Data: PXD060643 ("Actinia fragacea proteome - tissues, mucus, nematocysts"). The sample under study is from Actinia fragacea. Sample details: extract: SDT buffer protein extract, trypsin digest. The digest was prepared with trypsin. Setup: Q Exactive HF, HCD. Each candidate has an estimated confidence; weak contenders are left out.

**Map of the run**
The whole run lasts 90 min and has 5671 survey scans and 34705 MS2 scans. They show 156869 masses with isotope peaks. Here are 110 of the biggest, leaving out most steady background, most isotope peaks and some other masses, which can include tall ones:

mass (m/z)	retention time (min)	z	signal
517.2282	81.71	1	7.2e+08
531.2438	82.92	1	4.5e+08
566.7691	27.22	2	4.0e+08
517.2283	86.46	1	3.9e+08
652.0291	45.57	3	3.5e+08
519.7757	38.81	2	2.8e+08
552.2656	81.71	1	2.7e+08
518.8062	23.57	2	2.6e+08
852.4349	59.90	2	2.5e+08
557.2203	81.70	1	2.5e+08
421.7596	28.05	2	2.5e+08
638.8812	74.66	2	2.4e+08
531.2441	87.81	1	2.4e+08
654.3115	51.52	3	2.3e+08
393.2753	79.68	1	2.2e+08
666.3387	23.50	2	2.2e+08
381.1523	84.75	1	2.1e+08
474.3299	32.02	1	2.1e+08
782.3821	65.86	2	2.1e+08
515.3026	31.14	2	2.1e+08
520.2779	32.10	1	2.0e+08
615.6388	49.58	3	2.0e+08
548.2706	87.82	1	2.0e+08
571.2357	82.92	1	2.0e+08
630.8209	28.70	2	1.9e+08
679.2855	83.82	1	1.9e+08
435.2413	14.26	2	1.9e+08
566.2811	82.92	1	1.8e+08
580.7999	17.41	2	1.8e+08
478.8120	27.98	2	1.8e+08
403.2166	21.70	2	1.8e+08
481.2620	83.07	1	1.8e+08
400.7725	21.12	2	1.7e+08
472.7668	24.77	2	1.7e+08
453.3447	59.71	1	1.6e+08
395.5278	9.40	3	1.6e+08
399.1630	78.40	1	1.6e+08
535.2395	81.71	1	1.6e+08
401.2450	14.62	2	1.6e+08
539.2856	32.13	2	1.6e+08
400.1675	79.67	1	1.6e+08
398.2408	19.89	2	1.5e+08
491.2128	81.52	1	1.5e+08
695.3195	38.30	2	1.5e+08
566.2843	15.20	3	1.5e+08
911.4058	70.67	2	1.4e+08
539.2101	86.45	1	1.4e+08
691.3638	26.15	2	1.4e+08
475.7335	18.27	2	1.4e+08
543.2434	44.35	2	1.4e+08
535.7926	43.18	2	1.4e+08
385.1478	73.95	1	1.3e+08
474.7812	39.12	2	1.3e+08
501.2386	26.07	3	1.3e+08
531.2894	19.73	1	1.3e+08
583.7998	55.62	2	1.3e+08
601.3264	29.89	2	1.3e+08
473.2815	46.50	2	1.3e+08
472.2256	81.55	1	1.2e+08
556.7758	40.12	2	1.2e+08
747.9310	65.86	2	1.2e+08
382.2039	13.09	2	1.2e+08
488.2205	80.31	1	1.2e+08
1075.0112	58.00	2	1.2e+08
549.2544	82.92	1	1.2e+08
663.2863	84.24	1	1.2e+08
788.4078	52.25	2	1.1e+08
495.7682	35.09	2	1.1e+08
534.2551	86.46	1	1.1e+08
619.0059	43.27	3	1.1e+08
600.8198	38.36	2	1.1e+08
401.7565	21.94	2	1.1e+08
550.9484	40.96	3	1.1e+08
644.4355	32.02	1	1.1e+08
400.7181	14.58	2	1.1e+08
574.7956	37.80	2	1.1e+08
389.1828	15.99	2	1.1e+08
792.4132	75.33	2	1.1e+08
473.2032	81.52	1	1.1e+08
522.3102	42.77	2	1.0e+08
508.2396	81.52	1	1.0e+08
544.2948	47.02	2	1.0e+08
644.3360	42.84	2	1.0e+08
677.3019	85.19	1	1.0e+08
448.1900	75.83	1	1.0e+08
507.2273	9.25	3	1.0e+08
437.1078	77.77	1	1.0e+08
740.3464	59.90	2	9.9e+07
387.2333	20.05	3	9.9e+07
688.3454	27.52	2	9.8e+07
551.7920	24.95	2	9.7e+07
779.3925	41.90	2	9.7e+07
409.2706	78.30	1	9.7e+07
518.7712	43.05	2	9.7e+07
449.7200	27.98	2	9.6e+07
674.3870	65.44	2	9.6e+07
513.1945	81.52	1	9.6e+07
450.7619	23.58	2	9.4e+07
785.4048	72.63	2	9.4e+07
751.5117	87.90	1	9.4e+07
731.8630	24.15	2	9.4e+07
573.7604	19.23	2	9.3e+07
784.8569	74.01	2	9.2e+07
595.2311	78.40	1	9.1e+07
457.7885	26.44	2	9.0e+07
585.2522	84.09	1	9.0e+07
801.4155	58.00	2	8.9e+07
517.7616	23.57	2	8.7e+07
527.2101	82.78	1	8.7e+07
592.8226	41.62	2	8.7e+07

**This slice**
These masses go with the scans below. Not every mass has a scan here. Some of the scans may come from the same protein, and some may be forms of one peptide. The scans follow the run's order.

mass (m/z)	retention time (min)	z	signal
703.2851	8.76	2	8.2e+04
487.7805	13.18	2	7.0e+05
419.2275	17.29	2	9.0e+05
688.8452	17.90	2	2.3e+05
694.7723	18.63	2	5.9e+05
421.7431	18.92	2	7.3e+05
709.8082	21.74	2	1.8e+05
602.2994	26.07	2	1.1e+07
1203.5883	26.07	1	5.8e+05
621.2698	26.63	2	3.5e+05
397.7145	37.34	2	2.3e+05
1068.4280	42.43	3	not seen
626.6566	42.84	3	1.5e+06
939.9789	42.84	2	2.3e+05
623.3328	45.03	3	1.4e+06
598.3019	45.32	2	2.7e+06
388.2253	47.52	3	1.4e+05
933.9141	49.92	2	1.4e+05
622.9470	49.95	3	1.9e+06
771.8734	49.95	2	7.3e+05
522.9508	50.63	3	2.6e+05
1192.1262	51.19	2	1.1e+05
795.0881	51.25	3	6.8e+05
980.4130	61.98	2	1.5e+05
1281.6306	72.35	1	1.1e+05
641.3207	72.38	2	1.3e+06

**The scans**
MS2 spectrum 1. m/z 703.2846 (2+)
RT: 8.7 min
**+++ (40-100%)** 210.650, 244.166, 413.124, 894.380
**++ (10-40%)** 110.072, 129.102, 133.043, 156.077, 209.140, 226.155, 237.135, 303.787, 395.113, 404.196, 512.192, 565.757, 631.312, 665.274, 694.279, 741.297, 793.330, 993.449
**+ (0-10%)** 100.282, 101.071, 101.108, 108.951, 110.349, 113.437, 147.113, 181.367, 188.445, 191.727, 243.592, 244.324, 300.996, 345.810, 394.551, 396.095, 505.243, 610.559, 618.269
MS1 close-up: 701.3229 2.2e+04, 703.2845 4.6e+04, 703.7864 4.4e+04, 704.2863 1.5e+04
Sequence: C[+57.0215]DHVTGAC[+57.0215]TC[+57.0215]PK - fairly confident, 90%
Marked peaks:
  101.108 K immonium
  110.072 H immonium
  129.102 y1-H2O
  133.043 a1
  147.113 y1
  209.140 internal-HV-CO
  226.155 y2-H2O
  237.135 internal-HV
  244.166 y2
  395.113 b3-H2O
  404.196 y3
  413.124 b3
  505.243 y4
  512.192 b4
  565.757 y10 2+
  665.274 y5
  694.279 precursor-H2O 2+
  741.297 b7
  793.330 y7
  894.380 y8
  993.449 y9

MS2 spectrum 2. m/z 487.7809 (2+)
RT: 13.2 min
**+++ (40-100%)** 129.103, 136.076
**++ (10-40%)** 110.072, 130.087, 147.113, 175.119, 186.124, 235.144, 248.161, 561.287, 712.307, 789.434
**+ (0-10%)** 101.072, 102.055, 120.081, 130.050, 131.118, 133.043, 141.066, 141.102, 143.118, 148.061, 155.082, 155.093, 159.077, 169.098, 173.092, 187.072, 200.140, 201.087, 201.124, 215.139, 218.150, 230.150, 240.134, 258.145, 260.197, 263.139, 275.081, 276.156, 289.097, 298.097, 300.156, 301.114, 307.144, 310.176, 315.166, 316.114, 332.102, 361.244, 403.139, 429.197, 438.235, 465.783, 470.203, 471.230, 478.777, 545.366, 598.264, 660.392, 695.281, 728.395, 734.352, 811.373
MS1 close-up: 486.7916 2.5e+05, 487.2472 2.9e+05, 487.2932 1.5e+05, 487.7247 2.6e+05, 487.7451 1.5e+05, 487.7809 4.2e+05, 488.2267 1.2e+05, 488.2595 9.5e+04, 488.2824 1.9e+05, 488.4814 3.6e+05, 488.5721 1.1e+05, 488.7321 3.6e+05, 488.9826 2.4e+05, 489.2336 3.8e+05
Sequence: GKEDALITK - confident, 99%
Marked peaks:
  102.055 E immonium
  129.103 y1-H2O
  130.087 y1-NH3
  147.113 y1
  169.098 b2-NH3
  186.124 b2
  230.150 y2-H2O
  248.161 y2
  315.166 b3
  361.244 y3
  478.777 precursor-H2O 2+
  545.366 y5
  660.392 y6
  789.434 y7

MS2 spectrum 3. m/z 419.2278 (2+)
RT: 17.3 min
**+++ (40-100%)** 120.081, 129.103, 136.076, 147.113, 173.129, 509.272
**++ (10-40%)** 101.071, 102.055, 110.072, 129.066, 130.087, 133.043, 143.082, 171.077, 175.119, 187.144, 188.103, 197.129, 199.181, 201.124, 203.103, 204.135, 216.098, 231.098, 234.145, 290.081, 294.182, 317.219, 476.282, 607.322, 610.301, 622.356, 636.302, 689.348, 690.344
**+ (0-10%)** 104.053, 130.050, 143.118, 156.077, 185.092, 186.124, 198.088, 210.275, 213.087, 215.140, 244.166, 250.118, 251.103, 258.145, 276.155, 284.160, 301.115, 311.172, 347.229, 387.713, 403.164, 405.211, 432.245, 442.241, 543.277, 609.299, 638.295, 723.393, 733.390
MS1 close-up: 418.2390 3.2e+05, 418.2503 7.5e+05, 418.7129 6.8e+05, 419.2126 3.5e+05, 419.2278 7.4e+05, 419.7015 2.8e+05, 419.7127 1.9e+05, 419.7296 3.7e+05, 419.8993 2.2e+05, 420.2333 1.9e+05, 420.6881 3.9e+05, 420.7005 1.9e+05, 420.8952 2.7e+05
Sequence: NTISQFK - fairly confident, 95%
Marked peaks:
  101.071 Q immonium
  120.081 F immonium
  129.103 y1-H2O
  130.087 y1-NH3
  147.113 y1
  188.103 a2
  198.088 b2-H2O
  216.098 b2
  294.182 y2
  311.172 b3-H2O
  405.211 y3-NH3
  509.272 y4
  622.356 y5

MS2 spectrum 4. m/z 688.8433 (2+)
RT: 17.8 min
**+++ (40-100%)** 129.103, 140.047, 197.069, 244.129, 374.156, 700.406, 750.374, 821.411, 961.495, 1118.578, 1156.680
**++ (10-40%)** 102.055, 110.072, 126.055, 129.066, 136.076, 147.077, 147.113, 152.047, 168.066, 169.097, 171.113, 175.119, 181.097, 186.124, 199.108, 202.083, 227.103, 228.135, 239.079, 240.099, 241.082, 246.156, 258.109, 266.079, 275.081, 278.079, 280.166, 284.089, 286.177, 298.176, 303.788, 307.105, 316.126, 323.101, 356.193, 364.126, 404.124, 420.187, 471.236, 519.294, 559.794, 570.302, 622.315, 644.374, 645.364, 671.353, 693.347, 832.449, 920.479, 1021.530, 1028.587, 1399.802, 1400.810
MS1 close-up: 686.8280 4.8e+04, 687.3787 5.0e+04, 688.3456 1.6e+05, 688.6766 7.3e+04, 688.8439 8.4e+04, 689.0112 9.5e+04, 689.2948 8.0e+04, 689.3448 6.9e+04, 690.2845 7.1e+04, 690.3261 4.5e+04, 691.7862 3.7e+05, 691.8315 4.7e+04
Sequence: EQPTVAGATSTASR selected as M+1 - confident, 99%
Marked peaks:
  102.055 a1
  175.119 y1
  228.135 internal-VAG
  240.099 b2-H2O
  241.082 b2-NH3
  258.109 b2
  280.166 internal-PTV-H2O
  298.176 internal-PTV
  559.794 y12 2+
  622.315 y6
  693.347 y7
  750.374 y8
  821.411 y9
  920.479 y10
  1021.530 y11
  1118.578 y12

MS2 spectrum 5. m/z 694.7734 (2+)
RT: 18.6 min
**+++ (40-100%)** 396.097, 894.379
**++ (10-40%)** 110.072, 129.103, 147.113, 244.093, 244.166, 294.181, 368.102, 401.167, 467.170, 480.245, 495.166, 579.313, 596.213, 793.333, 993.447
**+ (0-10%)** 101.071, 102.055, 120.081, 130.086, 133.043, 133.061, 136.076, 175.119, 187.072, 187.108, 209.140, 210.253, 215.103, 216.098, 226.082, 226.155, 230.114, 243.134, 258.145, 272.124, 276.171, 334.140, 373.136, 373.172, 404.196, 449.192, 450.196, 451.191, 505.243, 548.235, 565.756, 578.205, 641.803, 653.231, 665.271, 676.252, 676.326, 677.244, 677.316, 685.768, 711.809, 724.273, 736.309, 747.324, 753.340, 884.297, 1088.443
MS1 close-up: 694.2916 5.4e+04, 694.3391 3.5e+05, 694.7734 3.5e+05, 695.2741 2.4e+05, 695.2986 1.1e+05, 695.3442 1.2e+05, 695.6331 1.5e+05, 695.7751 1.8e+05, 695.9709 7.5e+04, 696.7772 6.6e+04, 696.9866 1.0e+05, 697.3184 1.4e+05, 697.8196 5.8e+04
Compared with scan 1, this peptide measures about 17.02 Da lighter. Recurring here: that scan's y2, y3, y4, y5, y7, y8, y9 and y10 2+. Moved by the same mass: that scan's b3 to 396.097, b4 to 495.166, b7 to 724.273.
Sequence: C[+39.9949]DHVTGAC[+57.0215]TC[+57.0215]PK - leaning, 75%
Marked peaks:
  110.072 H immonium
  129.103 y1-H2O
  130.086 y1-NH3
  133.043 C(cam) immonium
  147.113 y1
  226.155 y2-H2O
  230.114 internal-TGA
  244.166 y2
  258.145 internal-VTG
  368.102 a3
  396.097 b3
  404.196 y3
  467.170 a4
  495.166 b4
  505.243 y4
  565.756 y10 2+
  578.205 b5-H2O
  596.213 b5
  653.231 b6
  665.271 y5
  685.768 precursor-H2O 2+
  724.273 b7
  736.309 y6
  793.333 y7
  884.297 b8
  894.379 y8
  993.447 y9

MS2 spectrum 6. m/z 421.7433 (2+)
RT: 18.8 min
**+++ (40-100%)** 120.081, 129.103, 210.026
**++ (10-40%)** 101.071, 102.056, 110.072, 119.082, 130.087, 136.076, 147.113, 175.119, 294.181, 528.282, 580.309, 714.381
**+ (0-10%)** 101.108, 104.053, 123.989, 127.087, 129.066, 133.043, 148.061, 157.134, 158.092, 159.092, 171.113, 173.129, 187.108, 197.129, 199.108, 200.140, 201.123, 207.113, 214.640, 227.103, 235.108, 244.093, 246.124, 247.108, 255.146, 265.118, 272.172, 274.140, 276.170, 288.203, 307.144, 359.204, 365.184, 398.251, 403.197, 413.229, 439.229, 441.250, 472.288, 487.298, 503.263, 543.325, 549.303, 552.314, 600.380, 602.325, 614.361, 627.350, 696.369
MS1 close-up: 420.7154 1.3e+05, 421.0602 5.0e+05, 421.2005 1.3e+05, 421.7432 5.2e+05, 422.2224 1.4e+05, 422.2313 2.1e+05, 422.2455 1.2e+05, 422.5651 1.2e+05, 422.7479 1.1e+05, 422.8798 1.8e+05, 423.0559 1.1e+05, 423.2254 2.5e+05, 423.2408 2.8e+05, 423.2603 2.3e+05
Sequence: KSVSFFK - confident, 99%
Marked peaks:
  101.108 a1
  120.081 F immonium
  129.103 y1-H2O
  130.087 y1-NH3
  147.113 y1
  199.108 b2-NH3
  274.140 internal-SVS
  276.170 y2-H2O
  294.181 y2
  413.229 precursor-NH3 2+
  441.250 y3
  528.282 y4
  549.303 b5
  627.350 y5
  696.369 b6
  714.381 y6

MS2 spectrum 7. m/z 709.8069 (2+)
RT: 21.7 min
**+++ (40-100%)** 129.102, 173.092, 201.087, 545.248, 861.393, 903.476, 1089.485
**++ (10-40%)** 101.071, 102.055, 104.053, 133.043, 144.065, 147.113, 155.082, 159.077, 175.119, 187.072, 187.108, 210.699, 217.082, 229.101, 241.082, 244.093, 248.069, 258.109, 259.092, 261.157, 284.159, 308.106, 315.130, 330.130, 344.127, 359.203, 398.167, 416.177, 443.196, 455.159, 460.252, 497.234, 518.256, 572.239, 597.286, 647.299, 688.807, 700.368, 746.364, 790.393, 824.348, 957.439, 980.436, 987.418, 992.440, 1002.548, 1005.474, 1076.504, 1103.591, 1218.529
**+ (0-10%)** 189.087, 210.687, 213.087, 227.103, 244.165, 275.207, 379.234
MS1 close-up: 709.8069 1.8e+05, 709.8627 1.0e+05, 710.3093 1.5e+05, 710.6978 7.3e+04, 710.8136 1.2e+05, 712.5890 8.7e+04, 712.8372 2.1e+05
Sequence: AEEPMDVEQENK - fairly confident, 90%
Marked peaks:
  101.071 Q immonium
  102.055 E immonium
  104.053 M immonium
  129.102 y1-H2O
  147.113 y1
  173.092 a2
  201.087 b2
  261.157 y2
  330.130 b3
  344.127 internal-PMD
  443.196 internal-PMDV
  518.256 y4
  545.248 y9 2+
  572.239 internal-PMDVE
  647.299 y5
  746.364 y6
  861.393 y7
  992.440 y8
  1089.485 y9
  1218.529 y10

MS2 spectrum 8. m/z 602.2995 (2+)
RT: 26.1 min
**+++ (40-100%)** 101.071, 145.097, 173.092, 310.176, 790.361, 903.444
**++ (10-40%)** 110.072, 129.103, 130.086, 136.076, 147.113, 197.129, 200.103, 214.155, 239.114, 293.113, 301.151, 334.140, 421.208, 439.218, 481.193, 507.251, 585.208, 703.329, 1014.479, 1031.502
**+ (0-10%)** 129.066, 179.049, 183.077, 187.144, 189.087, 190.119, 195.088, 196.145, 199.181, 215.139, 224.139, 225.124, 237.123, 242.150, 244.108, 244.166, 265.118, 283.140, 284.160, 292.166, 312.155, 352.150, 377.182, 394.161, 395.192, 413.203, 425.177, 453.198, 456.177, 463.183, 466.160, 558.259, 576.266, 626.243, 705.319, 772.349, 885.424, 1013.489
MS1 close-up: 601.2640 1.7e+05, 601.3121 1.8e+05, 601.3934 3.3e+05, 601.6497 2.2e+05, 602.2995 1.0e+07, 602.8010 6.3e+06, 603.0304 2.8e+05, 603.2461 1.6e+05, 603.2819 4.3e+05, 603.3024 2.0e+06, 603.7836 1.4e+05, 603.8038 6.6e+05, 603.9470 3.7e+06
Sequence: TAQISTYEYK - confident, 99%
Marked peaks:
  101.071 Q immonium
  129.103 y1-H2O
  130.086 y1-NH3
  136.076 Y immonium
  145.097 a2
  147.113 y1
  173.092 b2
  189.087 internal-ST
  200.103 internal-AQ
  214.155 internal-QI-CO
  237.123 internal-TY-CO
  242.150 internal-QI
  265.118 internal-TY
  283.140 b3-H2O
  292.166 y2-H2O
  293.113 internal-YE
  301.151 b3
  310.176 y2
  334.140 internal-STY-H2O
  352.150 internal-STY
  394.161 internal-TYE
  421.208 y3-H2O
  439.218 y3
  456.177 internal-YEY
  481.193 internal-STYE
  507.251 y8-H2O 2+
  703.329 y5
  772.349 y6-H2O
  790.361 y6
  903.444 y7
  1013.489 y8-H2O
  1014.479 y8-NH3
  1031.502 y8

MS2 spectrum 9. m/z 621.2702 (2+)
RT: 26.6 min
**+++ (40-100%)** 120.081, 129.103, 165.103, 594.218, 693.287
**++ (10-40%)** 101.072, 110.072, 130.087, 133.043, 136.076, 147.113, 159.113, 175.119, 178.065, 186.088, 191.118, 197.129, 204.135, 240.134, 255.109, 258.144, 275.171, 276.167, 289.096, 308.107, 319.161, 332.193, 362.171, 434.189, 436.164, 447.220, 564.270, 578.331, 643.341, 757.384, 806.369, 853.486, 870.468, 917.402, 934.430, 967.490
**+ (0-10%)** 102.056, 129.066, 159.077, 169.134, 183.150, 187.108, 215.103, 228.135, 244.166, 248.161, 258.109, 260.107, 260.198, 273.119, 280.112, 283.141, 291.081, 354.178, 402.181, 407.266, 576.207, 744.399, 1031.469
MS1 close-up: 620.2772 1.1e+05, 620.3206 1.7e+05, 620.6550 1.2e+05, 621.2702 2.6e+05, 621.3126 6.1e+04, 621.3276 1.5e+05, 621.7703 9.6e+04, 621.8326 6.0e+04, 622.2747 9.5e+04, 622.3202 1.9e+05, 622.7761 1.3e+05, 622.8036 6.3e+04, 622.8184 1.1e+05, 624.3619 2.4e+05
Sequence: FC[+57.0215]QIVC[+57.0215]DDGK - confident, 99%
Marked peaks:
  101.072 Q immonium
  120.081 F immonium
  129.103 y1-H2O
  130.087 y1-NH3
  133.043 C(cam) immonium
  147.113 y1
  187.108 y2-NH3
  204.135 y2
  280.112 a2
  289.096 y5-NH3 2+
  308.107 b2
  319.161 y3
  402.181 internal-C[+57.0215]QI
  434.189 y4
  436.164 b3
  576.207 y5-H2O
  594.218 y5
  693.287 y6
  806.369 y7
  917.402 y8-NH3
  934.430 y8

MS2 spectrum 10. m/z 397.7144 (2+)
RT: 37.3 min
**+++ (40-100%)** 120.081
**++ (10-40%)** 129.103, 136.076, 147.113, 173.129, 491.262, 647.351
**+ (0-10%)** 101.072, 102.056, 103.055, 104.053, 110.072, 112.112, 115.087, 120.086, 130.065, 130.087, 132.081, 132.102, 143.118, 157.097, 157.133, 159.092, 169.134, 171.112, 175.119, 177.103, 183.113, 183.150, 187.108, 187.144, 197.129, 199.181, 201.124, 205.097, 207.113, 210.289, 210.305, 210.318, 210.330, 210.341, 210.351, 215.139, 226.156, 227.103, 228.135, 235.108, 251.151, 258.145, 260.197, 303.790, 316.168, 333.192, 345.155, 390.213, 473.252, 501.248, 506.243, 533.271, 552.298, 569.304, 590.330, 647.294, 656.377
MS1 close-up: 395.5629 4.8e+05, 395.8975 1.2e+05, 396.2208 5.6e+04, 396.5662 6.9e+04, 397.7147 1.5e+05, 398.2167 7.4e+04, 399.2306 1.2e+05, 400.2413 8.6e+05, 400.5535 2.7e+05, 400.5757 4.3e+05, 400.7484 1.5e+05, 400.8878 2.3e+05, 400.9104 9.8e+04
Sequence: FGVTGWK - confident, 99%
Marked peaks:
  120.081 F immonium
  129.103 y1-H2O
  130.087 y1-NH3
  147.113 y1
  157.097 internal-GV
  159.092 W immonium
  173.129 internal-VT-CO
  177.103 a2
  183.113 internal-VT-H2O
  201.124 internal-VT
  205.097 b2
  258.145 internal-GVT
  316.168 y2-NH3
  333.192 y2
  345.155 internal-TGW
  390.213 y3
  473.252 y4-H2O
  491.262 y4
  590.330 y5
  647.351 y6

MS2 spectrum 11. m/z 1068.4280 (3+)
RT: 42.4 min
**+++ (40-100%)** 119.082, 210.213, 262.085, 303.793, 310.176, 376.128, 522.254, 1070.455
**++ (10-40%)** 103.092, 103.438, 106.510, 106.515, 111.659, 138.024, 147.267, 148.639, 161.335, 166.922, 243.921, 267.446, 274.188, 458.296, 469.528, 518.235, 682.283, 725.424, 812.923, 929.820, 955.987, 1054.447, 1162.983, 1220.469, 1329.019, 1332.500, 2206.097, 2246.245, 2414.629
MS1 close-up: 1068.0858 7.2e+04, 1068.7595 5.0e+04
Sequence: no confident match

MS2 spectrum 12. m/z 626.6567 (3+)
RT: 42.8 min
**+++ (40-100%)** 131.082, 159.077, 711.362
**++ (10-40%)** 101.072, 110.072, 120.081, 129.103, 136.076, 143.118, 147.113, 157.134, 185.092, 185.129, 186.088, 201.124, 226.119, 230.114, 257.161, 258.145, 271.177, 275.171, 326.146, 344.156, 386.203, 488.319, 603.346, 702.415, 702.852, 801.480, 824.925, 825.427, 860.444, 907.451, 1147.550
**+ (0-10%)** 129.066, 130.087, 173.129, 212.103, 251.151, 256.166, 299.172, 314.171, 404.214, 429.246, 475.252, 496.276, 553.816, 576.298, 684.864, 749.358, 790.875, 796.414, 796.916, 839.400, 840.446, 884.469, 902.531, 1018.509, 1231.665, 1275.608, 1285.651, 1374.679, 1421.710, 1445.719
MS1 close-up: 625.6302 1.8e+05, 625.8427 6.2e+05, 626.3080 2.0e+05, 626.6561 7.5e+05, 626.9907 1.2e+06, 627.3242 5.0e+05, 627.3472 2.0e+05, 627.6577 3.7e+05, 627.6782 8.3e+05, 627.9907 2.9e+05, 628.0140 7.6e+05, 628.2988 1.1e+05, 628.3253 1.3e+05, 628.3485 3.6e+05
Sequence: SAAGGIPNRFPSFTAEQK - confident, 99%
Marked peaks:
  101.072 Q immonium
  120.081 F immonium
  129.066 internal-AG
  129.103 y1-H2O
  130.087 y1-NH3
  131.082 a2
  147.113 y1
  159.077 b2
  185.092 internal-PS
  186.088 internal-AGG
  212.103 b3-H2O
  230.114 b3
  257.161 y2-H2O
  258.145 y2-NH3
  275.171 y2
  299.172 internal-AGGI
  326.146 b5-H2O
  344.156 b5
  386.203 y3-H2O
  404.214 y3
  475.252 y4
  576.298 y5
  702.852 y12-NH3 2+
  711.362 y12 2+
  796.414 y14 2+
  796.916 y14 2+ isotope
  824.925 y15 2+
  825.427 y15 2+ isotope
  860.444 y16 2+
  907.451 y8
  1421.710 y12

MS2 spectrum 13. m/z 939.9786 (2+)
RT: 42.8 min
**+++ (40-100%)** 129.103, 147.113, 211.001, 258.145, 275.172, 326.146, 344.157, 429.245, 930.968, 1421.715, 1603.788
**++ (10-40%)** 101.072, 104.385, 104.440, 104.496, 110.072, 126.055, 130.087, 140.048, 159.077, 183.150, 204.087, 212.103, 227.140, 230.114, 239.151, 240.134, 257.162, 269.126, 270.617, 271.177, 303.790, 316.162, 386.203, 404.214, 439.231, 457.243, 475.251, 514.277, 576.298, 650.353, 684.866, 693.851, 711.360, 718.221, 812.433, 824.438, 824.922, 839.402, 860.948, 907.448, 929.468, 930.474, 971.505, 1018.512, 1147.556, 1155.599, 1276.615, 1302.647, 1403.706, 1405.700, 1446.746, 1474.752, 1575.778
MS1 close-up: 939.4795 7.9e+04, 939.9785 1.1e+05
Sequence: SAAGGIPNRFPSFTAEQK selected as M+1 - confident, 99%
Marked peaks:
  101.072 Q immonium
  129.103 y1-H2O
  130.087 y1-NH3
  147.113 y1
  159.077 b2
  212.103 b3-H2O
  230.114 b3
  257.162 y2-H2O
  258.145 y2-NH3
  269.126 b4-H2O
  275.172 y2
  316.162 a5
  326.146 b5-H2O
  344.157 b5
  386.203 y3-H2O
  404.214 y3
  429.245 a6
  439.231 b6-H2O
  457.243 b6
  475.251 y4
  576.298 y5
  693.851 b14-NH3 2+
  711.360 y12 2+
  824.438 b9
  824.922 y15 2+
  907.448 y8
  930.474 precursor-H2O 2+
  930.968 precursor-NH3 2+
  971.505 b10
  1155.599 b12
  1302.647 b13
  1403.706 b14
  1421.715 y12
  1446.746 a15
  1474.752 b15
  1603.788 b16

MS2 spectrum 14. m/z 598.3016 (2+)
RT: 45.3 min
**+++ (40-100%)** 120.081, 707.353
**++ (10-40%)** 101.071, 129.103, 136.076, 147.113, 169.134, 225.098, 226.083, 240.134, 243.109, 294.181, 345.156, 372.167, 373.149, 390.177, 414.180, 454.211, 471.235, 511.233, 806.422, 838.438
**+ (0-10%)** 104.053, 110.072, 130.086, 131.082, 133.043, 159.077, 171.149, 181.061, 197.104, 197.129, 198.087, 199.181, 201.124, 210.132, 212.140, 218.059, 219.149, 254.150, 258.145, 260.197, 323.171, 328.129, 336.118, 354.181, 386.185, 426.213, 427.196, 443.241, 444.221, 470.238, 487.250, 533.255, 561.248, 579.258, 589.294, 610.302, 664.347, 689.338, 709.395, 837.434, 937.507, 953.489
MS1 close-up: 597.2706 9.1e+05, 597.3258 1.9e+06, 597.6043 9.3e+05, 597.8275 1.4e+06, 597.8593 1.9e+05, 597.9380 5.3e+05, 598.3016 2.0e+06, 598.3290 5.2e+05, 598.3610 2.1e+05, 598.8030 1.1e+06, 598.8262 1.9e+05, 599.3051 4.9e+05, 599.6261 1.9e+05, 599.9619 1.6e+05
Sequence: QNFVPVGC[+57.0215]FK - confident, 99%
Marked peaks:
  101.071 a1
  120.081 F immonium
  129.103 y1-H2O
  130.086 y1-NH3
  133.043 C(cam) immonium
  147.113 y1
  169.134 internal-VP-CO
  197.129 internal-VP
  218.059 internal-GC[+57.0215]
  225.098 b2-H2O
  226.083 b2-NH3
  243.109 b2
  254.150 internal-PVG
  294.181 y2
  354.181 y6 2+
  372.167 b3-H2O
  373.149 b3-NH3
  390.177 b3
  414.180 internal-PVGC[+57.0215]
  454.211 y3
  471.235 b4-H2O
  511.233 y4
  561.248 internal-PVGC[+57.0215]F
  589.294 precursor-H2O 2+
  610.302 y5
  707.353 y6
  806.422 y7
  953.489 y8

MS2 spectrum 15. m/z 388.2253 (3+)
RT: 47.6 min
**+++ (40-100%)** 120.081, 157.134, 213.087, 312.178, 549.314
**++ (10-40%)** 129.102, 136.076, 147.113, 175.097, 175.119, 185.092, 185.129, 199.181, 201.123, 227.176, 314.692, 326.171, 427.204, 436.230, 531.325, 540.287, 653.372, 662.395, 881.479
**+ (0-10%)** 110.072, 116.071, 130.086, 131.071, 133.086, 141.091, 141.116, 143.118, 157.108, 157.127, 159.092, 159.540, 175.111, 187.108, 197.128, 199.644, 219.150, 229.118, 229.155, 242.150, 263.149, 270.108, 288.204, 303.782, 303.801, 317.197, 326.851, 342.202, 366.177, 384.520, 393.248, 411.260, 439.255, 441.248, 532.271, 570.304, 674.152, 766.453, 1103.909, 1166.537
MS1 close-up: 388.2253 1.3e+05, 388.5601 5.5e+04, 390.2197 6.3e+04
Sequence: ALPDLIIN[+0.9840]HR - confident, 99%
Marked peaks:
  110.072 H immonium
  157.108 y1-H2O
  157.134 a2
  175.119 y1
  185.129 b2
  312.178 y2
  326.171 internal-LPD
  326.851 y8 3+
  342.202 internal-DLI
  366.177 internal-IN[+0.9840]H
  427.204 y3
  439.255 internal-LPDL
  441.248 y7 2+
  540.287 y4
  653.372 y5
  766.453 y6
  881.479 y7

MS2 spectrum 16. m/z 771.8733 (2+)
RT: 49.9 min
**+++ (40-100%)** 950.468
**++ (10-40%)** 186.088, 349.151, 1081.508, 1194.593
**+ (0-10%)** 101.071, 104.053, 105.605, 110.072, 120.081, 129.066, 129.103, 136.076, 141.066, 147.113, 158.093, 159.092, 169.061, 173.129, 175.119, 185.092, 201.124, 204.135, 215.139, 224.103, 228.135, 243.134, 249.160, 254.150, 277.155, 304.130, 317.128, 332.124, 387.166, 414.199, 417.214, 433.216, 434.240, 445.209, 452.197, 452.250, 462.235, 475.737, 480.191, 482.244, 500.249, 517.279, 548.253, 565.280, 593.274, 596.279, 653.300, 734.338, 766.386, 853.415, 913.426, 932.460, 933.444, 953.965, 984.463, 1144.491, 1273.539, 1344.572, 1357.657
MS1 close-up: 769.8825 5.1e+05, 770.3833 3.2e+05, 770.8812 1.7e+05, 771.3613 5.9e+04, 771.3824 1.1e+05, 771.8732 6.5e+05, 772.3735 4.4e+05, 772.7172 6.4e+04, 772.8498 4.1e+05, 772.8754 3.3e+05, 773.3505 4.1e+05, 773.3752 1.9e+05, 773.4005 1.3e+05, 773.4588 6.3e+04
Sequence: GQYLMPSIGYGSNR - confident, 99%
Marked peaks:
  101.071 Q immonium
  104.053 M immonium
  136.076 Y immonium
  158.093 a2
  169.061 b2-NH3
  173.129 internal-SI-CO
  175.119 y1
  185.092 internal-PS
  186.088 b2
  201.124 internal-SI
  249.160 internal-YL-CO
  277.155 internal-YL
  332.124 b3-NH3
  349.151 b3
  433.216 y4
  434.240 a4
  445.209 b4-NH3
  462.235 b4
  475.737 y9 2+
  565.280 a5
  593.274 b5
  596.279 y5
  653.300 y6
  766.386 y7
  853.415 y8
  932.460 y9-H2O
  933.444 y9-NH3
  950.468 y9
  1081.508 y10
  1194.593 y11
  1357.657 y12

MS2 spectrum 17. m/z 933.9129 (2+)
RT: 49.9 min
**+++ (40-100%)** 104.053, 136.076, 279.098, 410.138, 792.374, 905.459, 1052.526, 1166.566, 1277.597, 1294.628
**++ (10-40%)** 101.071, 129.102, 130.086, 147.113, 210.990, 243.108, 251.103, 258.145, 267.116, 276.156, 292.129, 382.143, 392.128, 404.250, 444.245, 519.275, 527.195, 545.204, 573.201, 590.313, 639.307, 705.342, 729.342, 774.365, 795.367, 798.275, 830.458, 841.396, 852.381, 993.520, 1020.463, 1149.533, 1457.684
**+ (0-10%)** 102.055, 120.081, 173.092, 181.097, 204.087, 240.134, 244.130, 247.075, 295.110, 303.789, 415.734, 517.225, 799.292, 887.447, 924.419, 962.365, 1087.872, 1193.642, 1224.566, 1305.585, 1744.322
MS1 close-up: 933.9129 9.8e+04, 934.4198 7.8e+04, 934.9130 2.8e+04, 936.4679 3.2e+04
Sequence: YDMYQNFISDADKEK - confident, 99%
Marked peaks:
  101.071 Q immonium
  102.055 E immonium
  104.053 M immonium
  120.081 F immonium
  129.102 y1-H2O
  130.086 y1-NH3
  136.076 Y immonium
  147.113 y1
  243.108 internal-QN
  244.130 internal-DK
  247.075 internal-DM
  251.103 a2
  258.145 y2-H2O
  267.116 internal-MY-CO
  276.156 y2
  279.098 b2
  292.129 internal-YQ
  295.110 internal-MY
  382.143 a3
  392.128 b3-H2O
  404.250 y3
  410.138 b3
  519.275 y4
  545.204 a4
  573.201 b4
  590.313 y5
  639.307 y11-NH3 2+
  705.342 y6
  729.342 y12 2+
  774.365 y7-H2O
  792.374 y7
  798.275 b6-NH3
  852.381 y14 2+
  887.447 y8-H2O
  905.459 y8
  962.365 b7
  1052.526 y9
  1149.533 y10-NH3
  1166.566 y10
  1277.597 y11-NH3
  1294.628 y11
  1457.684 y12

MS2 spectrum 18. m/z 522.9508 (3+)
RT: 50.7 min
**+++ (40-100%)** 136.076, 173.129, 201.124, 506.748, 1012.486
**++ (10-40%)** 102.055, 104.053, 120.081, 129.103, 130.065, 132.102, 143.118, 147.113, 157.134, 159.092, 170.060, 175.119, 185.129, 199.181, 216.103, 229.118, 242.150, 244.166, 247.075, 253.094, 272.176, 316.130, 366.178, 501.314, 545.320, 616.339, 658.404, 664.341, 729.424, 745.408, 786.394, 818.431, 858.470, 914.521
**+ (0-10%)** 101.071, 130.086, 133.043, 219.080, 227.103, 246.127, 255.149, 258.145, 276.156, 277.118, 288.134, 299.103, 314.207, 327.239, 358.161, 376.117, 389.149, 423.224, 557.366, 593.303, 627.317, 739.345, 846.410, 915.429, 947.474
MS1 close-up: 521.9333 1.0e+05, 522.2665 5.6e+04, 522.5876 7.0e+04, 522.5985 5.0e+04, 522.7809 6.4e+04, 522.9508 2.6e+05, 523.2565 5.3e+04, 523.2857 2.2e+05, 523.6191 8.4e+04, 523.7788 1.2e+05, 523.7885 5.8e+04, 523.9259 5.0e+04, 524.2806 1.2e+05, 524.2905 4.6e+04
Sequence: SILAGLPETHEMLR - fairly confident, 85%
Marked peaks:
  102.055 E immonium
  104.053 M immonium
  173.129 a2
  175.119 y1
  201.124 b2
  242.150 internal-LAG
  314.207 b3
  506.748 y8 2+
  627.317 y11 2+
  786.394 y6
  915.429 y7
  1012.486 y8

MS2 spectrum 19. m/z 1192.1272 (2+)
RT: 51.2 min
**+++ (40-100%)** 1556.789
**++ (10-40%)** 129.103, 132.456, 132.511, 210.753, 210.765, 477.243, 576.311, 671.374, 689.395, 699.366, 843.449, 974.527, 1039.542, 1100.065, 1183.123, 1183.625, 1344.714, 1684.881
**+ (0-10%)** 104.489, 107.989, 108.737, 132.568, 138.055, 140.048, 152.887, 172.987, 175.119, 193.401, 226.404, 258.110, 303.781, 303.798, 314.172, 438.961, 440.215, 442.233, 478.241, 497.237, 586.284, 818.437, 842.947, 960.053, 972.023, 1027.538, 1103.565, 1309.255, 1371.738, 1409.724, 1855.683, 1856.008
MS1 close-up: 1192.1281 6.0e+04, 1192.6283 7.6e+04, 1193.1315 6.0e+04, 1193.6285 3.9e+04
Sequence: ALEQSGLKPDQLEGVEIVGGSTR - confident, 99%
Marked peaks:
  175.119 y1
  258.110 internal-EQ
  314.172 b3
  442.233 b4
  477.243 y5
  576.311 y6
  586.284 b6
  671.374 a7
  689.395 y7
  699.366 b7
  818.437 y8
  842.947 y16 2+
  974.527 y10
  1039.542 b10
  1100.065 y21 2+
  1103.565 y11
  1183.123 precursor-H2O 2+
  1183.625 precursor-NH3 2+
  1344.714 y13
  1409.724 b13
  1556.789 y15
  1684.881 y16

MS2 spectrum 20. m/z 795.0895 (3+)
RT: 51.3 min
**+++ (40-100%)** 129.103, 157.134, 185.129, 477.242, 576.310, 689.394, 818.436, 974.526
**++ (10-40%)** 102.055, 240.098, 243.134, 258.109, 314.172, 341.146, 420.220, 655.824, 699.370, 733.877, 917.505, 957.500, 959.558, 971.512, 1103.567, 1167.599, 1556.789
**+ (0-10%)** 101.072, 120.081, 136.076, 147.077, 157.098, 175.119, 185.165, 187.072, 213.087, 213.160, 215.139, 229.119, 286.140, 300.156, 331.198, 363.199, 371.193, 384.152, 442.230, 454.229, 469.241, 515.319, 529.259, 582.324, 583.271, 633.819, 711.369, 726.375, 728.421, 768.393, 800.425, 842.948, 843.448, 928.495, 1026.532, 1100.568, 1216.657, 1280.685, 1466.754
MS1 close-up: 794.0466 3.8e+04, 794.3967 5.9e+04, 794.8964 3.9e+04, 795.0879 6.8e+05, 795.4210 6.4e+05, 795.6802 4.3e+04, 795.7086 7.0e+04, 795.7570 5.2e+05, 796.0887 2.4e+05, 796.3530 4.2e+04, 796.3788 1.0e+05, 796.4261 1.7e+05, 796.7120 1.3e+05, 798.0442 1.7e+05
Same neutral mass as scan 19, at another charge and at about the same time. The peaks in common include scan 19's y5, y6, y7, y8, y10, y11, y15 and y16 2+.
Sequence: ALEQSGLKPDQLEGVEIVGGSTR - confident, 99%
Marked peaks:
  101.072 Q immonium
  102.055 E immonium
  129.103 internal-GV-CO
  157.098 internal-GV
  157.134 a2
  175.119 y1
  185.129 b2
  185.165 internal-IV-CO
  187.072 internal-EG
  213.087 internal-PD
  213.160 internal-IV
  215.139 internal-LE-CO
  229.119 internal-VE
  240.098 internal-EQ-H2O
  243.134 internal-LE
  258.109 internal-EQ
  286.140 internal-EGV
  300.156 internal-LEG
  314.172 b3
  341.146 internal-PDQ
  363.199 y3
  371.193 internal-LEQ
  420.220 y4
  442.230 b4
  454.229 internal-PDQL
  469.241 internal-KPDQ
  477.242 y5
  529.259 b5
  576.310 y6
  583.271 internal-PDQLE
  689.394 y7
  699.370 b7
  733.877 b14 2+
  800.425 y8-H2O
  818.436 y8
  842.948 y16 2+
  843.448 y16 2+ isotope
  917.505 y9
  957.500 y10-NH3
  971.512 y19 2+
  974.526 y10
  1026.532 y20-H2O 2+
  1103.567 y11
  1167.599 b11
  1216.657 y12
  1280.685 b12
  1466.754 b14
  1556.789 y15

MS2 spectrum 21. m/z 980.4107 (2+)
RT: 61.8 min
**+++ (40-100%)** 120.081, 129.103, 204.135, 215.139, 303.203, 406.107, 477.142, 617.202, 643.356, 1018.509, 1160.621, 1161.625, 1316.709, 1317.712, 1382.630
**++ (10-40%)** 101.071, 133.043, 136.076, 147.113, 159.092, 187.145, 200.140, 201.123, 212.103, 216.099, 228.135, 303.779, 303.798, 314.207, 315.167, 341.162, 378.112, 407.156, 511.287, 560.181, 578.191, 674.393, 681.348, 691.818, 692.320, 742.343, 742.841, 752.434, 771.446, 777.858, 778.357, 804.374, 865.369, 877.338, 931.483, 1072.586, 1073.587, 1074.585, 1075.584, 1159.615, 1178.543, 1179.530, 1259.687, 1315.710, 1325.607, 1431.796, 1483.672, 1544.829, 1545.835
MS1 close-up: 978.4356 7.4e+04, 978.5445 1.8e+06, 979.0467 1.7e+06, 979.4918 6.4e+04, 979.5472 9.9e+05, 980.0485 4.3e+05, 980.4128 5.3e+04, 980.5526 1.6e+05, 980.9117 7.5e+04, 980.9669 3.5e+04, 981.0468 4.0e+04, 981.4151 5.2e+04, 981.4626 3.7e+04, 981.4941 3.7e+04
Sequence: C[+39.9949]DFATGFC[+57.0215]SC[+57.0215]KPGWVGK - leaning, 70%
Marked peaks:
  120.081 F immonium
  129.103 y1-H2O
  133.043 C(cam) immonium
  147.113 y1
  159.092 W immonium
  204.135 y2
  303.203 y3
  341.162 internal-PGW
  378.112 a3
  406.107 b3
  477.142 b4
  560.181 b5-H2O
  578.191 b5
  617.202 b6-H2O
  643.356 y6
  691.818 y12 2+
  692.320 y12 2+ isotope
  742.343 y13 2+
  742.841 y13 2+ isotope
  771.446 y7
  777.858 y14 2+
  778.357 y14 2+ isotope
  931.483 y8
  1018.509 y9
  1178.543 y10
  1325.607 y11
  1382.630 y12
  1483.672 y13

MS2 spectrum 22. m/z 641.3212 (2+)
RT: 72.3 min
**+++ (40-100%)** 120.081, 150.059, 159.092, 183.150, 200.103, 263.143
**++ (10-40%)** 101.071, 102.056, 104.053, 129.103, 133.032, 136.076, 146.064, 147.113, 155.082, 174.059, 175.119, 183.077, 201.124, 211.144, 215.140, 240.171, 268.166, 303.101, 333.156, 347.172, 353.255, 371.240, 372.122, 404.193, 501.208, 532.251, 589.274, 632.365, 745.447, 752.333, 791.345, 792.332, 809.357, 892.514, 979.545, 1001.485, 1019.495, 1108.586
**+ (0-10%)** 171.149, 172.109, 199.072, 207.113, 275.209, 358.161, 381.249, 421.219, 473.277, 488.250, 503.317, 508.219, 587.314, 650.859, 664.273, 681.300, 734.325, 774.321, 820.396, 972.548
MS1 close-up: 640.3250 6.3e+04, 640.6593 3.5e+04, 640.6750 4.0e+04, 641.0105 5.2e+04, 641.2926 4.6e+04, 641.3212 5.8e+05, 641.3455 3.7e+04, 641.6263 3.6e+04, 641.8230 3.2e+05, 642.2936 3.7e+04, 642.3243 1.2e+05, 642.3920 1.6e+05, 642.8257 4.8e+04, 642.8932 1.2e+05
Sequence: [+42.0106]-MESFLEDLKK - fairly confident, 90%
Marked peaks:
  102.056 E immonium
  104.053 M immonium
  120.081 F immonium
  129.103 y1-H2O
  146.064 a1
  147.113 y1
  174.059 b1
  275.209 y2
  303.101 b2
  358.161 internal-LED
  372.122 b3-H2O
  503.317 y4
  632.365 y5
  745.447 y6
  892.514 y7
  979.545 y8
  1108.586 y9

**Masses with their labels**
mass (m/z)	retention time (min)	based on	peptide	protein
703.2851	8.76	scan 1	C[+57.0215]DHVTGAC[+57.0215]TC[+57.0215]PK	Fibropellin-1-like isoform X1 (A0A6P8IN81)
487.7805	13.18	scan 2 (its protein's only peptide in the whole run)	GKEDALITK	rRNA 2'-O-methyltransferase fibrillarin (A0A6P8I952) (rests on one peptide)
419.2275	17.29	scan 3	NTISQFK	Heat shock 70 kDa protein 4-like isoform X1 (A0A6P8I4K5)
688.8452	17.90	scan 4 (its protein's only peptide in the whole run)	EQPTVAGATSTASR selected as M+1	Plexin domain-containing protein 1-like isoform X1 (A0A6P8HND1) (rests on one peptide)
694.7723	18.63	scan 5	C[+39.9949]DHVTGAC[+57.0215]TC[+57.0215]PK (uncertain)	Fibropellin-1-like isoform X1 (A0A6P8IN81), if the peptide is right
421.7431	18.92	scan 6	KSVSFFK	Myrosinase 1-like (A0A6P8HSX7)
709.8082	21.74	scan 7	AEEPMDVEQENK	Heat shock 70 kDa protein 4-like isoform X1 (A0A6P8I4K5)
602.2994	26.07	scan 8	TAQISTYEYK	GPI-anchored protein pfl2 (A0A6P8H562)
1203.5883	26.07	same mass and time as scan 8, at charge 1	TAQISTYEYK	GPI-anchored protein pfl2 (A0A6P8H562)
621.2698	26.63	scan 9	FC[+57.0215]QIVC[+57.0215]DDGK	Fibropellin-1-like isoform X1 (A0A6P8IN81)
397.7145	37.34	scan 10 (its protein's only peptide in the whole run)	FGVTGWK	Kynurenine--oxoglutarate transaminase 3-like (A0A6P8HMP6) (rests on one peptide)
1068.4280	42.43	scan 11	unknown	-
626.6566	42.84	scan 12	SAAGGIPNRFPSFTAEQK	Myrosinase 1-like (A0A6P8HSX7)
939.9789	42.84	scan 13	SAAGGIPNRFPSFTAEQK selected as M+1	Myrosinase 1-like (A0A6P8HSX7)
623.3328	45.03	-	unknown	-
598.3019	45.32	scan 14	QNFVPVGC[+57.0215]FK	Pancreatic secretory granule membrane major glycoprotein GP2-like (A0A6P8IFQ9)
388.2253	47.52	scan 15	ALPDLIIN[+0.9840]HR	Pancreatic secretory granule membrane major glycoprotein GP2-like (A0A6P8IFQ9)
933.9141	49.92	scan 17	YDMYQNFISDADKEK	Heat shock 70 kDa protein 4-like isoform X1 (A0A6P8I4K5)
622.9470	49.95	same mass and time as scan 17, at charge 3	YDMYQNFISDADKEK	Heat shock 70 kDa protein 4-like isoform X1 (A0A6P8I4K5)
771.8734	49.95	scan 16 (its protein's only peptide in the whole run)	GQYLMPSIGYGSNR	60S ribosomal protein L32 (A0A6P8HXZ4) (rests on one peptide)
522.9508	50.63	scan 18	SILAGLPETHEMLR	Short-chain specific acyl-CoA dehydrogenase, mitochondrial (A0A6P8H554)
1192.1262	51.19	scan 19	ALEQSGLKPDQLEGVEIVGGSTR	Heat shock 70 kDa protein 4-like isoform X1 (A0A6P8I4K5)
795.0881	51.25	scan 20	ALEQSGLKPDQLEGVEIVGGSTR	Heat shock 70 kDa protein 4-like isoform X1 (A0A6P8I4K5)
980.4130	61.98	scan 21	C[+39.9949]DFATGFC[+57.0215]SC[+57.0215]KPGWVGK (uncertain)	Fibropellin-1-like isoform X1 (A0A6P8IN81), if the peptide is right
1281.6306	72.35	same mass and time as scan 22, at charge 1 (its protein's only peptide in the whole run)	[+42.0106]-MESFLEDLKK	E3 ubiquitin-protein ligase TRIM71-like (A0A6P8H8U4) (rests on one peptide)
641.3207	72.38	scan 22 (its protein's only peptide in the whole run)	[+42.0106]-MESFLEDLKK	E3 ubiquitin-protein ligase TRIM71-like (A0A6P8H8U4) (rests on one peptide)

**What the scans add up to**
- Scans 1 and 9: 2 peptides of Fibropellin-1-like isoform X1 (LOC116303155, A0A6P8IN81, Actinia tenebrosa). These scans cover residues 541-550 and 567-578 of its 611 residues. Scans 5 and 21 may belong here too.
- Scans 3, 7, 17, 19 and 20: 4 peptides of Heat shock 70 kDa protein 4-like isoform X1 (LOC116299018, A0A6P8I4K5, Actinia tenebrosa). These scans cover residues 62-68, 322-344, 540-551 and 635-649 of its 843 residues.
- Scans 6, 12 and 13: 2 peptides of Myrosinase 1-like (LOC116295731, A0A6P8HSX7, Actinia tenebrosa). These scans cover residues 299-316 and 484-490 of its 529 residues.
- Scans 14 and 15: 2 peptides of Pancreatic secretory granule membrane major glycoprotein GP2-like (LOC116300795, A0A6P8IFQ9, Actinia tenebrosa). These scans cover residues 28-37 and 44-53 of its 255 residues.